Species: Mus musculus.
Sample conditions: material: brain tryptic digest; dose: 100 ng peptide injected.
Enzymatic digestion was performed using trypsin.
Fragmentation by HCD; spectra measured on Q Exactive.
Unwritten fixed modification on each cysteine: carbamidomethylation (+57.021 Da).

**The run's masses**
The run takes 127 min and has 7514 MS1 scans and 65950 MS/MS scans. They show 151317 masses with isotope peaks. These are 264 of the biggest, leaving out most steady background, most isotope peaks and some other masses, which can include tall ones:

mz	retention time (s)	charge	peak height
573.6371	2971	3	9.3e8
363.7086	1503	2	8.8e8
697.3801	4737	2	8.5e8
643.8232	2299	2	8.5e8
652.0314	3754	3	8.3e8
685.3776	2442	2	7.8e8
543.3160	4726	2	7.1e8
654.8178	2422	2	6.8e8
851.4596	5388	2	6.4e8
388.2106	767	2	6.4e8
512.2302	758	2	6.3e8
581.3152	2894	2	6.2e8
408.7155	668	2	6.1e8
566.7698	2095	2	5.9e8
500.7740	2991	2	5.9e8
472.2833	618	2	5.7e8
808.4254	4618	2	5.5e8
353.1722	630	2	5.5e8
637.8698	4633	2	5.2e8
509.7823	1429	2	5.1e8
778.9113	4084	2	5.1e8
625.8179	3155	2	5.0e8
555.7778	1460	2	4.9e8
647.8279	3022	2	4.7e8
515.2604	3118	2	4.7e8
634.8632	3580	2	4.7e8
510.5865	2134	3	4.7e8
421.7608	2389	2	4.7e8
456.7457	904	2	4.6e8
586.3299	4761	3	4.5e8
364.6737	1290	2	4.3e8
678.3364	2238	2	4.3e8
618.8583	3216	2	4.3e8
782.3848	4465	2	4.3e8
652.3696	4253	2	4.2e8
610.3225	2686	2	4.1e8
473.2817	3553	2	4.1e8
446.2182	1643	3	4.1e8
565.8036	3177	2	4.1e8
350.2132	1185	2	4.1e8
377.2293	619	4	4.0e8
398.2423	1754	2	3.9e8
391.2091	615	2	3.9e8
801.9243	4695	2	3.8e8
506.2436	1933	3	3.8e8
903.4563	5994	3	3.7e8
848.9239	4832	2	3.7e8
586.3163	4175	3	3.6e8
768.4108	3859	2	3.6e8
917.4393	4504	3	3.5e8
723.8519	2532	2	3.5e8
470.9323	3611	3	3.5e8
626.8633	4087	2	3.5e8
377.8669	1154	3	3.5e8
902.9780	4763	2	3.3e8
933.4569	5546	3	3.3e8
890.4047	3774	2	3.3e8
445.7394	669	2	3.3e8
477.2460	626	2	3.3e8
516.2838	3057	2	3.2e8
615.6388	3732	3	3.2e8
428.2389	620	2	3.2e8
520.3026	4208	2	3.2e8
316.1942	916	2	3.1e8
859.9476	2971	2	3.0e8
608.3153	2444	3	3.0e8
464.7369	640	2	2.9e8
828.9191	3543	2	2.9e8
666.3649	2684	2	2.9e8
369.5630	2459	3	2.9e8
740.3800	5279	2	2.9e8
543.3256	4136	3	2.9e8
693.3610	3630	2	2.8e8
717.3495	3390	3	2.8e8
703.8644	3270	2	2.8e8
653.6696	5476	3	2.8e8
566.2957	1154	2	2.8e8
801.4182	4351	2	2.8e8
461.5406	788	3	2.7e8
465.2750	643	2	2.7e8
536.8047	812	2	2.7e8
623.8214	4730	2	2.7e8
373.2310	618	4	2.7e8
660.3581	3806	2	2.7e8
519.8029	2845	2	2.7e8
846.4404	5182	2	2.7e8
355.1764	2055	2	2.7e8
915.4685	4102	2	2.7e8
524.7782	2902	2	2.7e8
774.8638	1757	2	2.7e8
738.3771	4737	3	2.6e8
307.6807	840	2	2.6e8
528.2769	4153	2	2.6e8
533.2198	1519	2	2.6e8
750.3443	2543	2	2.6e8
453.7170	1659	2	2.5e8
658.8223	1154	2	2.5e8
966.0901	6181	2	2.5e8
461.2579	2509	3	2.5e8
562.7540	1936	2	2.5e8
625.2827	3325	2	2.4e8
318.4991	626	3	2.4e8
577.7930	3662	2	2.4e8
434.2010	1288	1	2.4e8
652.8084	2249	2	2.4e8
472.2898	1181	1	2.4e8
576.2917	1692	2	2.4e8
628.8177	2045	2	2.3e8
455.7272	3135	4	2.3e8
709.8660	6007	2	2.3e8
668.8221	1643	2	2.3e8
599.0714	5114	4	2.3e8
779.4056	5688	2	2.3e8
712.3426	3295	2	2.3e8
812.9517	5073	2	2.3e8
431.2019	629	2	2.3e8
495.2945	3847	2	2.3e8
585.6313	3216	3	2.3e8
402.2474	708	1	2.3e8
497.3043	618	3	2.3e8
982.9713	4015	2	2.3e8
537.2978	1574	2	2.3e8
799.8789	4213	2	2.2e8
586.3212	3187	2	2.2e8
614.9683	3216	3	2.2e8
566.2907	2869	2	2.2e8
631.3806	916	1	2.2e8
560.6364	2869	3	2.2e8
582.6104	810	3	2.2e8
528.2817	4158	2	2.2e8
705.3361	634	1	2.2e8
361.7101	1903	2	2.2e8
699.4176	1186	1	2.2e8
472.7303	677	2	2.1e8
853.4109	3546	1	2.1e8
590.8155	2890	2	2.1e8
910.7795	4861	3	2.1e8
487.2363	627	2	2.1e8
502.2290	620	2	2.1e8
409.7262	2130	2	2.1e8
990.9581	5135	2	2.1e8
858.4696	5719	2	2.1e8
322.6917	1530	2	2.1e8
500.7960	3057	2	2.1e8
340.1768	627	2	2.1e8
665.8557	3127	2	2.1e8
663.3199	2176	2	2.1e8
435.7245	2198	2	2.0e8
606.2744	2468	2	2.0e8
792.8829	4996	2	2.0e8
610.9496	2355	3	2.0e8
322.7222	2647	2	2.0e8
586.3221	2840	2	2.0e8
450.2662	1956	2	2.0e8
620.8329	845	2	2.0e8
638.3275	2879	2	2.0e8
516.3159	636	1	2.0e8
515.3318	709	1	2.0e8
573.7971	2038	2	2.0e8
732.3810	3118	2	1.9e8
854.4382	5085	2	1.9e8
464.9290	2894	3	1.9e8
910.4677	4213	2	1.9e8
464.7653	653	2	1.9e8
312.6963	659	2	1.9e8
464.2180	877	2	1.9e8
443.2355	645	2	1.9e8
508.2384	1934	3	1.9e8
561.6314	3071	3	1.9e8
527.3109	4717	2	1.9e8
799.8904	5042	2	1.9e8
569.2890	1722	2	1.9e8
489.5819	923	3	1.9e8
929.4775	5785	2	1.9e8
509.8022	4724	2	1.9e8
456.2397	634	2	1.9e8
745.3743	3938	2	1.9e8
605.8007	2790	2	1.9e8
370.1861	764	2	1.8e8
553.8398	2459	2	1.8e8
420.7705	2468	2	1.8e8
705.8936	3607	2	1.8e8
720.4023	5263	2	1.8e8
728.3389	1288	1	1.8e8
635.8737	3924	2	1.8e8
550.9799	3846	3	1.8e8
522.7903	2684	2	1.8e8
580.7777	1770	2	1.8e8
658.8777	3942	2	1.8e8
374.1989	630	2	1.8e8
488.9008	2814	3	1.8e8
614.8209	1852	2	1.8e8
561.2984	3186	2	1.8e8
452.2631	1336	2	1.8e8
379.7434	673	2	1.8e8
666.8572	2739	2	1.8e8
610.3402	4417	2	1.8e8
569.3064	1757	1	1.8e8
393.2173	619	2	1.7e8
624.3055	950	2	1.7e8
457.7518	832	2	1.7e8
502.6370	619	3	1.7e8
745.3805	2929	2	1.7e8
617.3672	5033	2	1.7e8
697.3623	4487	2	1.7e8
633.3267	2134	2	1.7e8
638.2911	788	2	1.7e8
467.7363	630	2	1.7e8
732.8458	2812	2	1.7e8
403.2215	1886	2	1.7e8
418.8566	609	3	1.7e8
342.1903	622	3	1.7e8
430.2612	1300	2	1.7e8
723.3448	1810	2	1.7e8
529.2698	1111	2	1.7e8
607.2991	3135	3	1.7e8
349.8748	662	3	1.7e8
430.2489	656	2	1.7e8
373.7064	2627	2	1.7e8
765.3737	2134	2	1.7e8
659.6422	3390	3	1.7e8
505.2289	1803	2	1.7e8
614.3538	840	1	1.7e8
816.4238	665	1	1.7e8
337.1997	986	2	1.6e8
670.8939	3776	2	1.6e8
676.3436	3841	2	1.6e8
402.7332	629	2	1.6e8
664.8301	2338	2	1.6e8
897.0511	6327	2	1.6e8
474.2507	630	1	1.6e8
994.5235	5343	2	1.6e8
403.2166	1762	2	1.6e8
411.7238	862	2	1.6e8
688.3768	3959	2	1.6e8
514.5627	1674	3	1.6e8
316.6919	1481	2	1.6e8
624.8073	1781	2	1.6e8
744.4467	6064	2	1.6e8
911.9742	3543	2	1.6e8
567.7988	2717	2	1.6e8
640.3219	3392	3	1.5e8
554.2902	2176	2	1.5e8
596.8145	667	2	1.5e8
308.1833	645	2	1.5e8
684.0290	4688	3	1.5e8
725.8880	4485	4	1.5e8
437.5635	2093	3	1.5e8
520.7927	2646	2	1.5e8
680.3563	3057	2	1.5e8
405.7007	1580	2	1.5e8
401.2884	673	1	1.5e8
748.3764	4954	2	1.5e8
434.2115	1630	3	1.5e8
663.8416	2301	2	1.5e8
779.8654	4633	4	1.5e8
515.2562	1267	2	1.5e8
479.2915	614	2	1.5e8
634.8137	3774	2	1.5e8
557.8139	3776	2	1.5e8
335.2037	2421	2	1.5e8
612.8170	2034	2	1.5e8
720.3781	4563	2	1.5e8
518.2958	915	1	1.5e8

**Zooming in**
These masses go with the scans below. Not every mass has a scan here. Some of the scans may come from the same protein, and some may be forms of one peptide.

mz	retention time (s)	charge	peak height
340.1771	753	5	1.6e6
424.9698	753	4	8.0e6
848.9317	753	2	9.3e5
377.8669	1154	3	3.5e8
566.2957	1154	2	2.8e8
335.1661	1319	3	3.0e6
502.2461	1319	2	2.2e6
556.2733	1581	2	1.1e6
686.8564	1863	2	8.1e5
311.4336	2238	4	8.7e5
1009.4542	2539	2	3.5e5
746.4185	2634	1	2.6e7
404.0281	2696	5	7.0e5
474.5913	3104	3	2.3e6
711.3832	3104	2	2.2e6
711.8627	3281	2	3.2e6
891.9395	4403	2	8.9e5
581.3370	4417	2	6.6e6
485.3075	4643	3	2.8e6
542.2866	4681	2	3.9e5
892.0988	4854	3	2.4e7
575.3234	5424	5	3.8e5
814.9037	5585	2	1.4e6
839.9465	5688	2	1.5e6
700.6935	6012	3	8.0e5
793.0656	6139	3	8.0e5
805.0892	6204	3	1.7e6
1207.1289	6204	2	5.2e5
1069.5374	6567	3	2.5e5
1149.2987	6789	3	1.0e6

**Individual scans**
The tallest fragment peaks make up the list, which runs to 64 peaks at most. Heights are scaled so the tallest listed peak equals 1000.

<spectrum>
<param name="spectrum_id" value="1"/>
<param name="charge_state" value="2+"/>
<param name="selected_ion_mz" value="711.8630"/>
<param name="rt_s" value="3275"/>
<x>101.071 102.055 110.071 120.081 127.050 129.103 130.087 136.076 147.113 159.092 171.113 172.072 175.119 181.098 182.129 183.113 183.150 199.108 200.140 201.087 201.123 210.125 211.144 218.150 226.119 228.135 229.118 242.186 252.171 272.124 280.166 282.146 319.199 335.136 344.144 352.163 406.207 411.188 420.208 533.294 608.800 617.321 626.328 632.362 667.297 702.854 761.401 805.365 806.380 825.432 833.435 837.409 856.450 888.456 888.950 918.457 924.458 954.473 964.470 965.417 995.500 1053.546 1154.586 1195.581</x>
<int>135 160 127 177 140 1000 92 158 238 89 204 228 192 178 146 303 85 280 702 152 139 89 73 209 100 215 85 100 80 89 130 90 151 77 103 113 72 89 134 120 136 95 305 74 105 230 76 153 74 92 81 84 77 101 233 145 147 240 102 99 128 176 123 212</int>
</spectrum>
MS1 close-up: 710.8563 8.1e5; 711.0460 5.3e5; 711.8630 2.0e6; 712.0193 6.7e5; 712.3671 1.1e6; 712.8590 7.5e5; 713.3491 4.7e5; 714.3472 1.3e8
Labelled peaks: 101.071 a1 | 102.055 Imm-E | 129.103 y1-18 | 130.087 y1-17 | 136.076 Imm-Y | 147.113 y1 | 200.140 a2 | 201.123 y2-17 | 210.125 b2-18 | 218.150 y2 | 228.135 b2 | 272.124 int. AEA | 282.146 b3-17 | 411.188 b4-17 | 420.208 y4 | 533.294 y5 | 632.362 y6 | 702.854 precursor-18^2 | 761.401 y7 | 924.458 y8 | 995.500 y9 | 1195.581 y11
Interpretation: QVAEAYEVLSDAK, probability 0.99

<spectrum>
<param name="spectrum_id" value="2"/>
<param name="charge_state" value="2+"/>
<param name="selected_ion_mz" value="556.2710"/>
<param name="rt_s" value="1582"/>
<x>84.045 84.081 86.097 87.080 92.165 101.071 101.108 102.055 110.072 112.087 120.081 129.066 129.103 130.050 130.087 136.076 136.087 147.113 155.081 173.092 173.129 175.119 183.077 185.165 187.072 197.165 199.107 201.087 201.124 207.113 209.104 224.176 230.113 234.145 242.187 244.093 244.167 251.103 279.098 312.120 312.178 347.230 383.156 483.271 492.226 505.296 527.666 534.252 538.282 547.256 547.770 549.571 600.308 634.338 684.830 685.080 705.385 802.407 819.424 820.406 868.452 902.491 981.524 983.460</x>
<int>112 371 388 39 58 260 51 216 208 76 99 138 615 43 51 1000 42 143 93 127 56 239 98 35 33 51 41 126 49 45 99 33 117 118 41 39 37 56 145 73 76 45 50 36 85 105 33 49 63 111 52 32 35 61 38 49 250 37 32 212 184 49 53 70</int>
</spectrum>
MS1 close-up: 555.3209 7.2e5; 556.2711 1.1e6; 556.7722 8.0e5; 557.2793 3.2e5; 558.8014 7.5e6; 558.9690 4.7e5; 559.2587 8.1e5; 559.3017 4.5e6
Labelled peaks: 84.081 Imm-K-17 | 86.097 Imm-L/I | 101.071 a2 | 101.108 Imm-K | 129.066 b2 | 129.103 y1-18 | 130.087 y1-17 | 136.076 Imm-Y | 147.113 y1 | 173.092 int. AQ(+0.98)-28 | 173.129 int. LS-28 | 187.072 int. DA | 201.087 int. AQ(+0.98) | 201.124 int. LS | 234.145 y2 | 251.103 int. YD-28 | 279.098 int. YD | 347.230 y3 | 505.296 y5 | 547.256 precursor-18^2 | 634.338 y6 | 705.385 y7 | 802.407 y8-18 | 820.406 y8 | 983.460 y9
Interpretation: GAYDAQ(+0.98)GTLSK, probability 0.99

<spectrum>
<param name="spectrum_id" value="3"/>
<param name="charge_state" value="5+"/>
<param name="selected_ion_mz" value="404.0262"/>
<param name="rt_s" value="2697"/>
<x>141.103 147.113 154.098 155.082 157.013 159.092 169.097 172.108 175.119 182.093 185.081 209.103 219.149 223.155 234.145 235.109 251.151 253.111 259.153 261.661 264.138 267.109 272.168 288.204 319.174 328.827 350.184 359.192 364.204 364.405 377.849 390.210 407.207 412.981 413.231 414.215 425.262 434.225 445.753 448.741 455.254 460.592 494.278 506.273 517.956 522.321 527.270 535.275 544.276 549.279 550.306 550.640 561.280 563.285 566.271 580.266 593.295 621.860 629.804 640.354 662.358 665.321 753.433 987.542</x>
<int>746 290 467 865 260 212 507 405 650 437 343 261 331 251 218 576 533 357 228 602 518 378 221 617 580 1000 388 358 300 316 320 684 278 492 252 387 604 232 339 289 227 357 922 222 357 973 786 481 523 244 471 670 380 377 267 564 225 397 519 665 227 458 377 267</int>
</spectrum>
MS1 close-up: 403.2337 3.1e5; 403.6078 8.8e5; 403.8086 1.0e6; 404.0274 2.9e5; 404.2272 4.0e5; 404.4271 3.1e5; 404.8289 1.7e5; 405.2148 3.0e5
Labelled peaks: 172.108 a2 | 175.119 y1 | 182.093 b2-18 | 264.138 y5^2 | 319.174 y3 | 350.184 b4-18 | 364.204 y18^5 | 364.405 y18^5 iso1 | 390.210 y4 | 407.207 int. PTAH | 414.215 b9-18^2 | 445.753 y8^2 | 460.592 y13^3 | 494.278 y9^2 | 506.273 b11-18^2 | 517.956 y15^3 | 527.270 y5 | 549.279 int. PTAHAA | 550.306 y16^3 | 550.640 y16^3 iso1 | 621.860 y12^2 | 640.354 y6 | 753.433 y7 | 987.542 y9
Interpretation: QAPAPTAHAALPHLLHASGR, probability 0.99

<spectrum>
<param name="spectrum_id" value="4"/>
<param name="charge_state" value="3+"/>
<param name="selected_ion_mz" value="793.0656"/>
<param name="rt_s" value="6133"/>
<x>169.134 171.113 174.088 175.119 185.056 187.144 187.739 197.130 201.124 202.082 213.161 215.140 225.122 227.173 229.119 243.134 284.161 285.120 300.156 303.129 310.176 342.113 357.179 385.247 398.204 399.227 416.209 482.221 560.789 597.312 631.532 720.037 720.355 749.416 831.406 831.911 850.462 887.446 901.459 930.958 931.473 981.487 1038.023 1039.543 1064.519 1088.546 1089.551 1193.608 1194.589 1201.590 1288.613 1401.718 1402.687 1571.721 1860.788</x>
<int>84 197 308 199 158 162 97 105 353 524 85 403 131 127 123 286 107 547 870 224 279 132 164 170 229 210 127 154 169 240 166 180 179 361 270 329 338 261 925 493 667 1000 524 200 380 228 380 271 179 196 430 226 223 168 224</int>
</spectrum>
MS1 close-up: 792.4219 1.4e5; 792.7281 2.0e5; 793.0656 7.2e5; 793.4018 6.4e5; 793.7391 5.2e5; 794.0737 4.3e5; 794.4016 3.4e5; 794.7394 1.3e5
Labelled peaks: 174.088 a2 | 175.119 y1 | 185.056 b2-17 | 187.144 int. TL-28 | 197.130 int. TL-18 | 201.124 int. SL | 202.082 b2 | 213.161 int. VL | 215.140 int. TL | 285.120 b3-18 | 303.129 b3 | 398.204 b4-18 | 416.209 b4 | 887.446 y14^2 | 901.459 y7 | 930.958 y15^2 | 981.487 y16^2 | 1038.023 y17^2 | 1064.519 y8 | 1088.546 y18^2 | 1089.551 b10 | 1201.590 y9 | 1288.613 y10 | 1401.718 y11
Interpretation: NSTLTSLCVLSHYPFFSTFR, probability 0.99

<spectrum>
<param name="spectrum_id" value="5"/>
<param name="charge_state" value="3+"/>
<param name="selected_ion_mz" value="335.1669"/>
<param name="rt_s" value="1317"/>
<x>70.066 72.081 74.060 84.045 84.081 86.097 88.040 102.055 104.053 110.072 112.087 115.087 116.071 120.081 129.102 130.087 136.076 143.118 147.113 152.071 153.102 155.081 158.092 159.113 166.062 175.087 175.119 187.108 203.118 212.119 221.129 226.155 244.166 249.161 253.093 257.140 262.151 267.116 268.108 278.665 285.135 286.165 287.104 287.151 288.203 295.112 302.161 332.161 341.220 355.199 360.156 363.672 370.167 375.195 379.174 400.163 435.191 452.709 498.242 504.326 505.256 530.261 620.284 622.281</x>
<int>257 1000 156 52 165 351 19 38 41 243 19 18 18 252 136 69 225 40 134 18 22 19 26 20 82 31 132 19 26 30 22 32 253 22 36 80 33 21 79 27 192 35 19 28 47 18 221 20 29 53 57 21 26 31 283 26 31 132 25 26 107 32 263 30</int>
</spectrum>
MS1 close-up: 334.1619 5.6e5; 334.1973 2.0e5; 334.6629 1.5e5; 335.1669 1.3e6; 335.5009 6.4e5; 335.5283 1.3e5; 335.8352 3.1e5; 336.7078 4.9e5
Labelled peaks: 72.081 Imm-V | 86.097 Imm-L/I | 88.040 Imm-D | 110.072 Imm-H | 112.087 Imm-R-17 | 120.081 Imm-F | 158.092 y1-17 | 175.119 y1 | 253.093 int. HD | 257.140 int. FH-28 | 285.135 int. FH | 288.203 y2 | 370.167 y6-18^2 | 379.174 y6^2 | 400.163 int. FHD | 452.709 y7^2 | 505.256 y4 | 620.284 y5
Interpretation: VFHDGCLR, probability 0.99

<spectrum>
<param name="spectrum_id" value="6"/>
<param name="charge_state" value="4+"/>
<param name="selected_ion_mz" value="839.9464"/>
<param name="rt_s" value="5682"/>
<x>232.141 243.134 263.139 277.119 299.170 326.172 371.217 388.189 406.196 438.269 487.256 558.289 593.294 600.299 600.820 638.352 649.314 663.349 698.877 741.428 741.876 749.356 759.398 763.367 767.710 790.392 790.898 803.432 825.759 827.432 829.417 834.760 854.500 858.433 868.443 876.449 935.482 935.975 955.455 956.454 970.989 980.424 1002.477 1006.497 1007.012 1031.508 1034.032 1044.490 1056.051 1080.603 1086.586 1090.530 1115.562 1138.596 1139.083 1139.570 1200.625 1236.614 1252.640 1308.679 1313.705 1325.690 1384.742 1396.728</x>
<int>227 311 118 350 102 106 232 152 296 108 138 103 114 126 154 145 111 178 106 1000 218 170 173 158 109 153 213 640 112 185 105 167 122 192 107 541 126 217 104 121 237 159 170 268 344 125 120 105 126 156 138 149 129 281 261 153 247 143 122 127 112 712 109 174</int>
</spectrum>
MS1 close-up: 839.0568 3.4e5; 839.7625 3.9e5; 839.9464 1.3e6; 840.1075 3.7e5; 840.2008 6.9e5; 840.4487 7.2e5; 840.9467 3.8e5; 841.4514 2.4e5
Labelled peaks: 232.141 y2 | 371.217 y7^2 | 741.428 y7 | 854.500 y8 | 970.989 y17^2 | 1080.603 y10 | 1086.586 y29^3 | 1139.083 b20^2 | 1308.679 b23^2
Interpretation: VLLSLEHGVWAPNLHFHN(+0.98)PNPEIPALLDGR, probability 0.20; else VLLSLEHGVWAPNLHFHNPN(+0.98)PEIPALLDGR, probability 0.15; else VLLSLEHGVWAPN(+0.98)LHFHNPNPEIPALLDGR, probability 0.15
The peaks do not settle the modification site.

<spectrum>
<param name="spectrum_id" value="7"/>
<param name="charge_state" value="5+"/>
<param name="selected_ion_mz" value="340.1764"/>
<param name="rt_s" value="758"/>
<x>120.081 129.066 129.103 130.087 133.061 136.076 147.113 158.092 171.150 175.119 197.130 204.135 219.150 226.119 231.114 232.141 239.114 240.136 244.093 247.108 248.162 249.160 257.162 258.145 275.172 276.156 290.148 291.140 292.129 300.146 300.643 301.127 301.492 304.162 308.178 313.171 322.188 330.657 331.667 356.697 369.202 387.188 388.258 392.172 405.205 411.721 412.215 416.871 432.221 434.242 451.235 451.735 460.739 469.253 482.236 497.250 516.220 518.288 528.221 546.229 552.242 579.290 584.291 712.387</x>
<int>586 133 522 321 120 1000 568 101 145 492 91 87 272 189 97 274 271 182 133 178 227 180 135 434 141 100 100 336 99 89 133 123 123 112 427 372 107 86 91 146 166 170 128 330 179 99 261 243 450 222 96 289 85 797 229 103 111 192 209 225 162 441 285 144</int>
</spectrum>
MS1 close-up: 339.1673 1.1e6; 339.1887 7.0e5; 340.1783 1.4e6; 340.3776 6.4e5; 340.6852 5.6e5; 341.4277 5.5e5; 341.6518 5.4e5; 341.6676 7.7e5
Labelled peaks: 136.076 Imm-Y | 158.092 y1-17 | 175.119 y1 | 232.141 y2 | 240.136 int. GSL-18 | 258.145 int. GSL | 313.171 y8^3 | 356.697 y6^2 | 369.202 y3 | 411.721 y7-18^2 | 412.215 y7-17^2 | 460.739 y8-17^2 | 469.253 y8^2 | 584.291 y5 | 712.387 y6
Interpretation: TTHYGSLPQKSQHGR, probability 0.99

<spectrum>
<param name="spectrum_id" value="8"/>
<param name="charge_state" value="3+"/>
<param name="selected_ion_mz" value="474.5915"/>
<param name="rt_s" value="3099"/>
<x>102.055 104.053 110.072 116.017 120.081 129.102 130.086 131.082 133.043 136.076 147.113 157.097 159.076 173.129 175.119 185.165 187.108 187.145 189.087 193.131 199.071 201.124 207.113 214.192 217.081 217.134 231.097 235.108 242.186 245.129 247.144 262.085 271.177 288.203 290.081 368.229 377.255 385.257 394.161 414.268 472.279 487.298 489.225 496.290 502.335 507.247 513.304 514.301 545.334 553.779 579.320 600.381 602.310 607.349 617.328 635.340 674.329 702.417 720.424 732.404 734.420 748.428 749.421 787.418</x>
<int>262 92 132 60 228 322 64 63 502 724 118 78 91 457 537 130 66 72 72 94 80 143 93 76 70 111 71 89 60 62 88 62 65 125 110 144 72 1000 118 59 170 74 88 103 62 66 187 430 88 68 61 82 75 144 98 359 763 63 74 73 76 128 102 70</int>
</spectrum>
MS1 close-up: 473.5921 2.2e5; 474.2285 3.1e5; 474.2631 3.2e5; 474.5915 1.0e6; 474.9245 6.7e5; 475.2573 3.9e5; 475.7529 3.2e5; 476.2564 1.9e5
Labelled peaks: 102.055 Imm-E | 133.043 Imm-C(cam) | 136.076 Imm-Y | 175.119 y1 | 193.131 y3^2 | 214.192 a2 | 231.097 int. TE | 242.186 b2 | 262.085 int. CE-28 | 271.177 y2-17 | 288.203 y2 | 290.081 int. CE | 368.229 y3-17 | 385.257 y3 | 394.161 int. TEY | 472.279 b4 | 496.290 y4-18 | 507.247 int. ITEY | 514.301 y4 | 607.349 a5 | 617.328 b5-18 | 635.340 b5 | 674.329 y5 | 748.428 b6 | 787.418 y6
Interpretation: KITEYLCEPLR, probability 0.99

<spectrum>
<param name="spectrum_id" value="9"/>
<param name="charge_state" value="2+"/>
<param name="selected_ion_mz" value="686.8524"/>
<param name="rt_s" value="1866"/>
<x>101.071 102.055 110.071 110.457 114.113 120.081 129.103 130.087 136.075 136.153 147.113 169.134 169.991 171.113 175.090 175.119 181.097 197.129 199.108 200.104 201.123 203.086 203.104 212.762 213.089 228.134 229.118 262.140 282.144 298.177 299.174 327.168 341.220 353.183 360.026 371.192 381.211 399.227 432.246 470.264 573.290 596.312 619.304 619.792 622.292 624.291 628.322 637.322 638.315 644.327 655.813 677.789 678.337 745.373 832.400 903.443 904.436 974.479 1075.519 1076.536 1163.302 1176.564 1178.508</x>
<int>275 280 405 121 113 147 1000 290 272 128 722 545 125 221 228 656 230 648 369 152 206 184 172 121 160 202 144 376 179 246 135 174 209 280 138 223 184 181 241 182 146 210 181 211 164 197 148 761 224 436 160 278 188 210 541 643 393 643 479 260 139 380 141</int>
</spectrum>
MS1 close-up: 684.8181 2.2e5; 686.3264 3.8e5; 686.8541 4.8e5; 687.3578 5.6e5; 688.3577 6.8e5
Labelled peaks: 129.103 y1-18 | 130.087 y1-17 | 147.113 y1 | 169.134 a2 | 171.113 int. AV | 181.097 int. PT-18 | 197.129 b2 | 199.108 int. PT | 203.104 int. TT | 213.089 int. PD | 262.140 y2 | 298.177 b3 | 371.192 int. PTTA | 381.211 b4-18 | 399.227 b4 | 432.246 y4 | 470.264 b5 | 637.322 y13^2 | 644.327 y6 | 678.337 precursor-17^2 | 745.373 y7 | 832.400 y8 | 903.443 y9 | 974.479 y10 | 1075.519 y11 | 1176.564 y12
Interpretation: VPTTAASTPDAVDK, probability 0.99

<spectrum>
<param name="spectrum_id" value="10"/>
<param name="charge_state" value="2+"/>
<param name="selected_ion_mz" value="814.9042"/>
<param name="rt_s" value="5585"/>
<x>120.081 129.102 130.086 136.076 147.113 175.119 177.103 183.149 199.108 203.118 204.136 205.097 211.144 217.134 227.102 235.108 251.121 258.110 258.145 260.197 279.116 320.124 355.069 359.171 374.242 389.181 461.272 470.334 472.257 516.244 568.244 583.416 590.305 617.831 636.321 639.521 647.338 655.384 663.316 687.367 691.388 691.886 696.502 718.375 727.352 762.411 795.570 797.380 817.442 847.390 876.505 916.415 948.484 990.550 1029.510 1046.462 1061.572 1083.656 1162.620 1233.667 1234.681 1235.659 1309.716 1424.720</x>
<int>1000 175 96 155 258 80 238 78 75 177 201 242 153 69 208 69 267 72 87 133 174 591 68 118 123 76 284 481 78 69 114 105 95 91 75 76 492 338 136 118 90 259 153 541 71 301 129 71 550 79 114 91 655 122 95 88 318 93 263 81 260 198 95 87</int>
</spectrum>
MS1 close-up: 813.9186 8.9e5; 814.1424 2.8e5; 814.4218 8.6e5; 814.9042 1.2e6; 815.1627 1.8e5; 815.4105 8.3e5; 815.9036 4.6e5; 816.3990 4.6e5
Labelled peaks: 120.081 Imm-F | 129.102 y1-18 | 130.086 y1-17 | 147.113 y1 | 177.103 a2 | 204.136 y2 | 205.097 b2 | 258.110 int. AGE | 258.145 int. SGL | 320.124 b3 | 374.242 y4 | 461.272 y5 | 568.244 b5 | 647.338 y7 | 663.316 b6-18 | 718.375 y8 | 817.442 y9 | 948.484 y10 | 1061.572 y11 | 1162.620 y12 | 1424.720 y14
Interpretation: GFDFTLMVAGESGLGK, probability 0.99
Apparently also in the isolation window: FGDPECQVILPLLK, charge 2, m/z 814.95; its peaks: 260.197 y2 | 470.334 y4 | 583.416 y5 | 696.502 y6 | 795.570 y7 | 1046.462 b9 | 1083.656 y9

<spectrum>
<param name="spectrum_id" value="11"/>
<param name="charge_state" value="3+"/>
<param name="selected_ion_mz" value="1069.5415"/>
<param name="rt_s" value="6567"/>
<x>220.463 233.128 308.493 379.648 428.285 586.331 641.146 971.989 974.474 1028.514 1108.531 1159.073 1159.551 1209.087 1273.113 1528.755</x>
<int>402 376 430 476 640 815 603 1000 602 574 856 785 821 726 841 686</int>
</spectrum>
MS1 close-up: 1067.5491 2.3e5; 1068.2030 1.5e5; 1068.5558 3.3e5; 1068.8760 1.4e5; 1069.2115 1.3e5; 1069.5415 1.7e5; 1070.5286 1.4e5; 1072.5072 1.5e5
Labelled peaks: none made
Interpretation: unassigned

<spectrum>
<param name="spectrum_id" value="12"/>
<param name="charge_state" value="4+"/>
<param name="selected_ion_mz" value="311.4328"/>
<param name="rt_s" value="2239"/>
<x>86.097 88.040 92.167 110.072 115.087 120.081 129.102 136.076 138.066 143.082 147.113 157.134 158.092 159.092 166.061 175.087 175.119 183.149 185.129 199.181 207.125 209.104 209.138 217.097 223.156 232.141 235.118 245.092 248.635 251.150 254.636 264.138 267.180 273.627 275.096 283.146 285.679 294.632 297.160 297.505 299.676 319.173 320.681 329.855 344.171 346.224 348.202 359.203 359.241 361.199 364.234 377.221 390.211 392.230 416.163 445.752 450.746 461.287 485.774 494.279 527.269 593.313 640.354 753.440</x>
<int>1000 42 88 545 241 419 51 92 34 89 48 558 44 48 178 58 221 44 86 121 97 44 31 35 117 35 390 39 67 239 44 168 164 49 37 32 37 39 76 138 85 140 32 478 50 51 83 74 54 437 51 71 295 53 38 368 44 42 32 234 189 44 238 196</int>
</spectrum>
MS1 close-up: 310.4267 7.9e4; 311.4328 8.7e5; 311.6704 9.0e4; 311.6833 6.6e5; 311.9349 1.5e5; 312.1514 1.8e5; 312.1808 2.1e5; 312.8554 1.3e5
Against scan 3, this peptide measures about 773.39 Da lighter. The peaks in common include scan 3's y3, y4, y5, y5^2, y6, y7, y8^2 and y9^2.
Labelled peaks: 86.097 Imm-L/I | 110.072 Imm-H | 115.087 a2 | 143.082 b2 | 157.134 int. AL-28 | 158.092 y1-17 | 175.119 y1 | 185.129 int. AL | 207.125 int. PH-28 | 209.104 int. HA | 223.156 int. HL-28 | 232.141 y2 | 235.118 int. PH | 251.150 int. HL | 264.138 y5^2 | 297.505 y8^3 | 319.173 y3 | 320.681 y6^2 | 329.855 y9^3 | 348.202 int. LPH | 364.234 int. HLL | 377.221 y7^2 | 390.211 y4 | 445.752 y8^2 | 461.287 int. LPHL | 494.279 y9^2 | 527.269 y5 | 640.354 y6 | 753.440 y7
Interpretation: AALPHLLHASGR, probability 0.99

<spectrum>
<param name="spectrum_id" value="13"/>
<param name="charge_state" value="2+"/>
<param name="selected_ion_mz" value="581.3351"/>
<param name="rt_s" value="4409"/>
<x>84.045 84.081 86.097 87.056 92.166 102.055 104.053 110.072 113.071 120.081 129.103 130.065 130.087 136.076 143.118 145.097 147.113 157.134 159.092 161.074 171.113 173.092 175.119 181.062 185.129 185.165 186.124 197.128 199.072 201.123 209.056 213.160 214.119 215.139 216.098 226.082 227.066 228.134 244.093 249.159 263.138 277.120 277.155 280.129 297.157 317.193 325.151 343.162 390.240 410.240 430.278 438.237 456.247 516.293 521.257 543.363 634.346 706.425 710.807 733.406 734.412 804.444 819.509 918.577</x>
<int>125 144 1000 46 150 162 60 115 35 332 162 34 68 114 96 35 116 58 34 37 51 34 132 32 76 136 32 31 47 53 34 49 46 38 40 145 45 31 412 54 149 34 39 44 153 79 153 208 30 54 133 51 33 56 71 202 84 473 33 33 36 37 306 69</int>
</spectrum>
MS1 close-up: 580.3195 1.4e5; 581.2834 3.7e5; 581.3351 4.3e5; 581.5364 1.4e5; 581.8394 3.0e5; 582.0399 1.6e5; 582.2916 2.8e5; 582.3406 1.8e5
Labelled peaks: 84.045 Imm-E-18 | 86.097 Imm-L/I | 87.056 Imm-N | 102.055 a1 | 136.076 Imm-Y | 157.134 int. LA-28 | 175.119 y1 | 185.129 int. LA | 185.165 int. VI-28 | 186.124 int. NV-28 | 213.160 int. VI | 214.119 int. NV | 216.098 a2 | 226.082 b2-18 | 227.066 b2-17 | 244.093 b2 | 249.159 int. IY-28 | 277.155 int. IY | 317.193 y3 | 325.151 b3-18 | 343.162 b3 | 390.240 int. IYI | 430.278 y4 | 438.237 b4-18 | 456.247 b4 | 543.363 y5 | 706.425 y6 | 819.509 y7 | 918.577 y8
Interpretation: ENVIYILAAR, probability 0.99

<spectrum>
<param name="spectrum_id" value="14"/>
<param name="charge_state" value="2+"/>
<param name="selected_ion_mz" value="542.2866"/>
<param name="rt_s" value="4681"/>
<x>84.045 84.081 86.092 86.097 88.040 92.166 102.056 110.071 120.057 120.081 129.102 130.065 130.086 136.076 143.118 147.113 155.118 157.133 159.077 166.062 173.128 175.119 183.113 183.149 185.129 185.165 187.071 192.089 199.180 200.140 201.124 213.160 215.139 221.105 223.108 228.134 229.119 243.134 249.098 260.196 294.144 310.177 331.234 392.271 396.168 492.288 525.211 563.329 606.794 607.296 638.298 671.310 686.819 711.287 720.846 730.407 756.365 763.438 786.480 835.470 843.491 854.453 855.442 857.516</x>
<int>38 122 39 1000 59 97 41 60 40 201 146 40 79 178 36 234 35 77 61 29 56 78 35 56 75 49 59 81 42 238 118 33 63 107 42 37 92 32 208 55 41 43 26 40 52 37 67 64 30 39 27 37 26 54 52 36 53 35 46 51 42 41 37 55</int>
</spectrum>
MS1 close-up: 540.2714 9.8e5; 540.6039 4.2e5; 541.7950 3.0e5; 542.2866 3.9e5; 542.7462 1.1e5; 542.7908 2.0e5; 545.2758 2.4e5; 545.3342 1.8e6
Labelled peaks: 84.045 a1 | 84.081 Imm-K-17 | 86.097 Imm-L/I | 102.056 Imm-E | 110.071 Imm-H | 120.081 Imm-F | 129.102 y1-18 | 130.086 y1-17 | 147.113 y1 | 221.105 a2 | 249.098 b2 | 260.196 y2 | 396.168 b3 | 525.211 b4 | 711.287 b5 | 835.470 y6
Interpretation: (-17.03)-QHFEWLLK, probability 0.99

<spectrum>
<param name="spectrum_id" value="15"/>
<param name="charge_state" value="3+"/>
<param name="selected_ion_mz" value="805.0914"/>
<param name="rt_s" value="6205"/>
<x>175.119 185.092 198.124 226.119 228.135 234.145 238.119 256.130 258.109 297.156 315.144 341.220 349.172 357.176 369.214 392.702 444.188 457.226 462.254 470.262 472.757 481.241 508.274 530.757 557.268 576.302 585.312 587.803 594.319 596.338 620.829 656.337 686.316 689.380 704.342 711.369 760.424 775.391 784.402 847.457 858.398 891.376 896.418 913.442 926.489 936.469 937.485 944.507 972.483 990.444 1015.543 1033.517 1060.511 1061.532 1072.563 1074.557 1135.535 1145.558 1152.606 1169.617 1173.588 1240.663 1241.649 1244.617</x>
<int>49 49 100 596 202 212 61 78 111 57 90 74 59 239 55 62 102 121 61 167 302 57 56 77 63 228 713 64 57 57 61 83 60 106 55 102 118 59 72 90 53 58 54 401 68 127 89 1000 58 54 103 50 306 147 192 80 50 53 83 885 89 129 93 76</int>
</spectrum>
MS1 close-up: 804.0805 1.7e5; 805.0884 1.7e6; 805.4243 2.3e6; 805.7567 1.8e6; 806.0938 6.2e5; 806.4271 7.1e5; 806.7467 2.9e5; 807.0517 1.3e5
Labelled peaks: 185.092 int. PS | 226.119 int. APG | 228.135 b2 | 234.145 y2 | 238.119 int. APS-18 | 256.130 int. APS | 258.109 int. QE | 297.156 int. APGA | 315.144 int. WQ | 341.220 int. INL | 349.172 y3 | 357.176 b3 | 369.214 int. PSAI | 444.188 int. WQE | 462.254 y4 | 470.262 b4 | 472.757 y9^2 | 481.241 int. PGAPSA | 508.274 y10^2 | 557.268 int. QEIW | 576.302 y5 | 585.312 y12^2 | 596.338 int. PSAINL | 620.829 y13^2 | 656.337 b5 | 689.380 y6 | 760.424 y7 | 784.402 b6 | 847.457 y8 | 896.418 b7-17 | 913.442 b7 | 926.489 y9-18 | 944.507 y9 | 1015.543 y10 | 1060.511 b8 | 1072.563 y11 | 1152.606 y12-17 | 1169.617 y12 | 1173.588 b9 | 1240.663 y13 | 1244.617 b10
Interpretation: VQEIWQEFLAPGAPSAINLDSK, probability 0.99

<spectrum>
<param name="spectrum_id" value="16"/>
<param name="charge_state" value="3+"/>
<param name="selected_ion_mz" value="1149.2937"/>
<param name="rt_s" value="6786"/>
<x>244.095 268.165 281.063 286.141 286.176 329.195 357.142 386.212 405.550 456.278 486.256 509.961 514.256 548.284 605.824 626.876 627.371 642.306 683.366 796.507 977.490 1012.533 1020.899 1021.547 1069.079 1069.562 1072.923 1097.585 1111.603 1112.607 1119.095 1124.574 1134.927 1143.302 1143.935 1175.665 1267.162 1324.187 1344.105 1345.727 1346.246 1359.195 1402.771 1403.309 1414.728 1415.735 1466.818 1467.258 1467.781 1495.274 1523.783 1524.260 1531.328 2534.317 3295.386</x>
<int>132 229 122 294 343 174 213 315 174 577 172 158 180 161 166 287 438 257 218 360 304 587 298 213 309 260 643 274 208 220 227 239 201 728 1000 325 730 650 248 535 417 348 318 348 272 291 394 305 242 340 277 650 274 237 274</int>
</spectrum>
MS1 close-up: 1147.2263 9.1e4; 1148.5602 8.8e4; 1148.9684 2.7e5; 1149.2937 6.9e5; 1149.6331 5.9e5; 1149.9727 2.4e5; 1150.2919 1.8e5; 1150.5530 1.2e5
Labelled peaks: 286.141 b3 | 329.195 y3 | 456.278 y8^2 | 486.256 a5 | 514.256 b5 | 626.876 y11^2 | 642.306 b6 | 1012.533 y18^2 | 1069.079 y19^2 | 1111.603 y30^3 | 1143.302 precursor-18^3 | 1324.187 b24-17^2 | 1346.246 y24^2 | 1359.195 b25-18^2 | 1402.771 y25^2 | 1415.735 b26-18^2 | 1466.818 y26^2 | 1531.328 y27^2
Interpretation: IDGVEQLN(+0.98)NILVIGMTNRPDLIDEALLRPGR, probability 0.35; else IDGVEQLNN(+0.98)ILVIGMTNRPDLIDEALLRPGR, probability 0.20; else IDGVEQLNNILVIGMTN(+0.98)RPDLIDEALLRPGR, probability 0.05
The peaks do not settle the modification site.

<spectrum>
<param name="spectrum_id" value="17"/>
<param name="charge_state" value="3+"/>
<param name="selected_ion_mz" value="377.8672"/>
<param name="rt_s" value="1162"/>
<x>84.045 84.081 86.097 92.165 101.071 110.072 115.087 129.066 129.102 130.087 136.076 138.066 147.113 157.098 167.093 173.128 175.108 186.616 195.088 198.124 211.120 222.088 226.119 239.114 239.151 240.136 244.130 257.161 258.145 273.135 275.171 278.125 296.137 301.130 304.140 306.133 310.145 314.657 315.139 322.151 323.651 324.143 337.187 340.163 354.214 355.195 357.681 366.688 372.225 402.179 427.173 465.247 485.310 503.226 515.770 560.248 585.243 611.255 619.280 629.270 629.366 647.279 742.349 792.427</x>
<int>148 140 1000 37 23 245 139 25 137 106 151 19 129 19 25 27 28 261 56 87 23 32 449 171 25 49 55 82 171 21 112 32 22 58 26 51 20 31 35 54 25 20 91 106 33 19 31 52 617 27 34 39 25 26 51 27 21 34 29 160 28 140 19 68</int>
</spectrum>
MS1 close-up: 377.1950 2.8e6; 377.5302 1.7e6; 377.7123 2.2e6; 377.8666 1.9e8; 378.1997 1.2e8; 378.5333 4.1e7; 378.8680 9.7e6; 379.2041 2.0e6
Labelled peaks: 84.045 Imm-Q-17 | 84.081 Imm-K-17 | 86.097 Imm-L/I | 101.071 Imm-Q | 110.072 Imm-H | 129.102 y1-18 | 130.087 y1-17 | 136.076 Imm-Y | 147.113 y1 | 175.108 a2 | 186.616 y3^2 | 198.124 int. PQ-28 | 211.120 int. TH-28 | 226.119 int. PQ | 239.114 int. TH | 257.161 y2-18 | 258.145 y2-17 | 273.135 int. HY-28 | 275.171 y2 | 301.130 int. HY | 315.139 b6-18^2 | 322.151 b3-18 | 324.143 b6^2 | 340.163 b3 | 354.214 y3-18 | 355.195 y3-17 | 372.225 y3 | 402.179 int. THY | 465.247 y8^2 | 485.310 y4 | 503.226 b4 | 515.770 y9^2 | 560.248 b5 | 629.270 b6-18 | 629.366 y6 | 647.279 b6 | 742.349 b7-18 | 792.427 y7
Interpretation: TTHYGSLPQK, probability 0.99

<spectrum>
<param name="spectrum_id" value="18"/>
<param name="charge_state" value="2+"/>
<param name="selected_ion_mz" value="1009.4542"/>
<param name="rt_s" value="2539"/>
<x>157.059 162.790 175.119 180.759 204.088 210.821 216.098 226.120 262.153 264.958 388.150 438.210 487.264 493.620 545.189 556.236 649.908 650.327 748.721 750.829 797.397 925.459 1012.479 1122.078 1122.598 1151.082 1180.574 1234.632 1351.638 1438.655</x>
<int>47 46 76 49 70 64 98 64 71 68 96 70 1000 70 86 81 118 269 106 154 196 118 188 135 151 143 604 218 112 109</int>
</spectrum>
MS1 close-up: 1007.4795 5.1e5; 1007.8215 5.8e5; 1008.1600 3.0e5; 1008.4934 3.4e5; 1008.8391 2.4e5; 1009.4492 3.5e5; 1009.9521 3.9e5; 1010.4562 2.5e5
Labelled peaks: 175.119 y1 | 216.098 int. SQ | 226.120 int. PQ | 262.153 y2 | 388.150 b5-18 | 487.264 y4 | 650.327 y5 | 797.397 y6 | 925.459 y7 | 1012.479 y8 | 1180.574 y10 | 1351.638 y12 | 1438.655 y13
Interpretation: SGSSSSSSGNPASQFYPQSR, probability 0.99

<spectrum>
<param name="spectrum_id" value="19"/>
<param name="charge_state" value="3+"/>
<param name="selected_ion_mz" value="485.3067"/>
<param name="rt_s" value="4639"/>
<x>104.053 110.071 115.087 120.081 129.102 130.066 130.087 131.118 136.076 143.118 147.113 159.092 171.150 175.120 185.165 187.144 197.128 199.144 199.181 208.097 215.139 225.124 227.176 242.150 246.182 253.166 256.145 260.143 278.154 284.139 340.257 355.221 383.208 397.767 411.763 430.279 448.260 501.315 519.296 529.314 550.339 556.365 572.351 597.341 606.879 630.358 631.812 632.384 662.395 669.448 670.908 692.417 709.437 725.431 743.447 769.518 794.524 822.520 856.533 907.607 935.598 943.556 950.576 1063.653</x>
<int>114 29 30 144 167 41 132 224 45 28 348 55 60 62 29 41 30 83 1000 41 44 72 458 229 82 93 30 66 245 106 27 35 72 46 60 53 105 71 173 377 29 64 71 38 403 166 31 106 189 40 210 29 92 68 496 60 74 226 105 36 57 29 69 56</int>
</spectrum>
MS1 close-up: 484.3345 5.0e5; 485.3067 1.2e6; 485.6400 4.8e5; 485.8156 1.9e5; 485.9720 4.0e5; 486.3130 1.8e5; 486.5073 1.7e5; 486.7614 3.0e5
Labelled peaks: 104.053 Imm-M | 129.102 y1-18 | 130.087 y1-17 | 147.113 y1 | 225.124 b2-17 | 242.150 b2 | 260.143 y2-18 | 278.154 y2 | 355.221 b6^2 | 411.763 b7^2 | 448.260 y4 | 519.296 y5 | 550.339 y10^2 | 606.879 y11^2 | 632.384 y6 | 662.395 y12-17^2 | 670.908 y12^2 | 709.437 b6 | 794.524 a7 | 822.520 b7 | 907.607 a8 | 935.598 b8
Interpretation: LQLRPTLIAGIMK, probability 0.99

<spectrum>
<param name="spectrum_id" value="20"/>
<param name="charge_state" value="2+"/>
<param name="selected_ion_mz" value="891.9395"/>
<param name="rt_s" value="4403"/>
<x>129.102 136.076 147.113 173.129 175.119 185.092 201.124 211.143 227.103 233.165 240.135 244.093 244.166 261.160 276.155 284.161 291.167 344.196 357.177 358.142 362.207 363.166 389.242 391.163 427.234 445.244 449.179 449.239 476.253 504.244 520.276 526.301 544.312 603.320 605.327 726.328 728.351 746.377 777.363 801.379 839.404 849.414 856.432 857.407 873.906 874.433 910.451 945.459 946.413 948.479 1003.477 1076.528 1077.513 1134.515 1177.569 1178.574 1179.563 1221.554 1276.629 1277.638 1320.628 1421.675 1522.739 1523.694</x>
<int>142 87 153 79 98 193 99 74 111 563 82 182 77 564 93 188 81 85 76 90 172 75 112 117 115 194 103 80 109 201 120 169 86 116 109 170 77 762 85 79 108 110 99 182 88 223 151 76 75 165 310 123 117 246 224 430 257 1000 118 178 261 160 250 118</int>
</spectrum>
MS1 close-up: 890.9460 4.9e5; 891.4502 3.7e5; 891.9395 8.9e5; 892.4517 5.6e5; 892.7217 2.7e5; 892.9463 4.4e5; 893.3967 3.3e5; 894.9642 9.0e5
Labelled peaks: 129.102 y1-18 | 147.113 y1 | 173.129 int. TV-28 | 201.124 int. TV | 227.103 int. PE | 233.165 a2 | 261.160 b2 | 276.155 y2 | 344.196 b3-18 | 358.142 int. PEM | 362.207 b3 | 389.242 y3 | 445.244 b4-18 | 520.276 y4 | 544.312 b5-18 | 728.351 y6-18 | 746.377 y6 | 856.432 y7-18 | 857.407 y7-17 | 874.433 y7 | 1003.477 y8 | 1134.515 y9 | 1221.554 y10 | 1320.628 y11 | 1421.675 y12 | 1522.739 y13
Interpretation: FLTTVSMEQPEMLEK, probability 0.99
Apparently also in the isolation window: GADFLVTEVENGGSLGSK, charge 2, m/z 890.45; its peaks: 244.093 b3 | 291.167 y3 | 391.163 b4 | 504.244 b5 | 605.327 y7 | 1076.528 y11 | 1177.569 y12

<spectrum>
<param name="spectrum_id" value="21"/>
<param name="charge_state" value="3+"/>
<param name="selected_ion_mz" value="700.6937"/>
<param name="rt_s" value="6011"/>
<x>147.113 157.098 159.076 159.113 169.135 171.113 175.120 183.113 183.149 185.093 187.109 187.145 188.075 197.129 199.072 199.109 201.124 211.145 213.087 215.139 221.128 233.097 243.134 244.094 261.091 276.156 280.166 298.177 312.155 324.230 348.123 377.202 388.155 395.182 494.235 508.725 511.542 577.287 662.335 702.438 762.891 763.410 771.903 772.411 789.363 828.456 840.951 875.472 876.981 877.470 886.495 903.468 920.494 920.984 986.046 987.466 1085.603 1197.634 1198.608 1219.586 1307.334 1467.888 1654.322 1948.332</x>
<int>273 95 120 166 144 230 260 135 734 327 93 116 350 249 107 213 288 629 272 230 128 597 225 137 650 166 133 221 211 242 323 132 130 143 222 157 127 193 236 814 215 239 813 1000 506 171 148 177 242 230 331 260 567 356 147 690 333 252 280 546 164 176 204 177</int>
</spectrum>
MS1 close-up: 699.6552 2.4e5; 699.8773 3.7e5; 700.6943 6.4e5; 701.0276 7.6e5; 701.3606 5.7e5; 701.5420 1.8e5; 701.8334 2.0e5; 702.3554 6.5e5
Labelled peaks: none made
Interpretation: not identified

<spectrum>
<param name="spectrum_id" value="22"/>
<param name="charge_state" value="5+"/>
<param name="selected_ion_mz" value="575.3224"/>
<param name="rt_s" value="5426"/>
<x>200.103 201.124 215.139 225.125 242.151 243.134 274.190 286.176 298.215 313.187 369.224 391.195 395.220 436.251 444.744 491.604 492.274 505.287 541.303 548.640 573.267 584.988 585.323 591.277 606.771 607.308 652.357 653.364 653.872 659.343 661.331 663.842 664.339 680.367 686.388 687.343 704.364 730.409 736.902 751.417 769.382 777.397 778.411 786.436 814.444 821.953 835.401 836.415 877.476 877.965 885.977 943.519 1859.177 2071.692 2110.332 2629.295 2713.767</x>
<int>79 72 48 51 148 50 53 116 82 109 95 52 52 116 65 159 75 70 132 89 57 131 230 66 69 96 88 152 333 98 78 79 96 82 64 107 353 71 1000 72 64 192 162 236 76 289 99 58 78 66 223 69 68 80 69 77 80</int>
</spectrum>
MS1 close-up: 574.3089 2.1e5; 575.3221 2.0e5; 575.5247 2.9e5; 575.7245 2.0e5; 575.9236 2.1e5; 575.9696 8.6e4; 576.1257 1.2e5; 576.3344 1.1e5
Labelled peaks: 200.103 int. QA | 215.139 int. IT | 225.125 int. LE-18 | 242.151 int. LQ | 243.134 int. LE | 286.176 int. ITA | 298.215 b3 | 313.187 int. ALQ | 444.744 y7^2 | 491.604 y12^3 | 505.287 y4 | 541.303 b5 | 652.357 y5 | 687.343 b6-17 | 704.364 b6 | 736.902 y12^2 | 751.417 y6 | 786.436 y13^2 | 821.953 y14^2 | 877.476 y15-17^2 | 885.977 y15^2
Interpretation: LALENYITALQAVPPRPHHVFNMLK, probability 0.90

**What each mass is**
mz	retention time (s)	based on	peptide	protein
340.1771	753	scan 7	TTHYGSLPQKSQHGR	Mbp (or a close relative)
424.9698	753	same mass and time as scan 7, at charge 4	TTHYGSLPQKSQHGR	Mbp (or a close relative)
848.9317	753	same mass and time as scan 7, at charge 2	TTHYGSLPQKSQHGR	Mbp (or a close relative)
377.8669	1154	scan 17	TTHYGSLPQK	Mbp (or a close relative)
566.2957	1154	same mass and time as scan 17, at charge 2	TTHYGSLPQK	Mbp (or a close relative)
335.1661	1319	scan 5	VFHDGCLR	Phf24
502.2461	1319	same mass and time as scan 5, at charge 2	VFHDGCLR	Phf24
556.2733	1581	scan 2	GAYDAQ(+0.98)GTLSK	Mbp (or a close relative)
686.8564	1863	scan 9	VPTTAASTPDAVDK	a variant or close relative of App
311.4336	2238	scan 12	AALPHLLHASGR	Fasn
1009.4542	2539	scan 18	SGSSSSSSGNPASQFYPQSR	Kif3b
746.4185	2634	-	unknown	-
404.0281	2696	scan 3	QAPAPTAHAALPHLLHASGR	Fasn
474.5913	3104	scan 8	KITEYLCEPLR	Ap2b1 (or a close relative)
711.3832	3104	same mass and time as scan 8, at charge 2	KITEYLCEPLR	Ap2b1 (or a close relative)
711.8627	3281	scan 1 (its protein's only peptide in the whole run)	QVAEAYEVLSDAK	Dnajb6 (rests on one peptide)
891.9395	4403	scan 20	FLTTVSMEQPEMLEK	Gstk1
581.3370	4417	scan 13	ENVIYILAAR	Phf24
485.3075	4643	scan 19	LQLRPTLIAGIMK	Gstk1
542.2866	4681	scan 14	(-17.03)-QHFEWLLK	Prep
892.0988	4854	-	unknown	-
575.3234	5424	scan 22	LALENYITALQAVPPRPHHVFNMLK	App
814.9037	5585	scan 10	GFDFTLMVAGESGLGK	Septin5 (or a close relative)
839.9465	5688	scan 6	VLLSLEHGVWAPNLHFHN(+0.98)PNPEIPALLDGR (only a guess)	Fasn, if the peptide is right
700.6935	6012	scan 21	unknown	-
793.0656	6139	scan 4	NSTLTSLCVLSHYPFFSTFR	Madd
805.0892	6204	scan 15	VQEIWQEFLAPGAPSAINLDSK	Rgs7
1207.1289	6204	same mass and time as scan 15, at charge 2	VQEIWQEFLAPGAPSAINLDSK	Rgs7
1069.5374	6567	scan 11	unknown	-
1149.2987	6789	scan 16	IDGVEQLN(+0.98)NILVIGMTNRPDLIDEALLRPGR (only a guess)	Nsf, if the peptide is right

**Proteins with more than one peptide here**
- Scans 2, 7 and 17: 3 peptides of Isoform 4 of Myelin basic protein (Mbp, P04370-4). These scans cover residues 89-103 and 167-177 of its 195 residues. Each could also come from a close relative.
- Scans 3 and 12: 2 peptides of Fatty acid synthase (Fasn, P19096). These scans cover residues 410-429 of its 2504 residues. Scan 6 may belong here too.
- Scans 5 and 13: 2 peptides of PHD finger protein 24 (Phf24, Q80TL4). These scans cover residues 153-160 and 379-388 of its 400 residues.
- Scans 9 and 22: 2 peptides of Amyloid-beta precursor protein (App, P12023) or of its close relatives.
- Scans 19 and 20: 2 peptides of Glutathione S-transferase kappa 1 (Gstk1, Q9DCM2). These scans cover residues 37-49 and 102-116 of its 226 residues.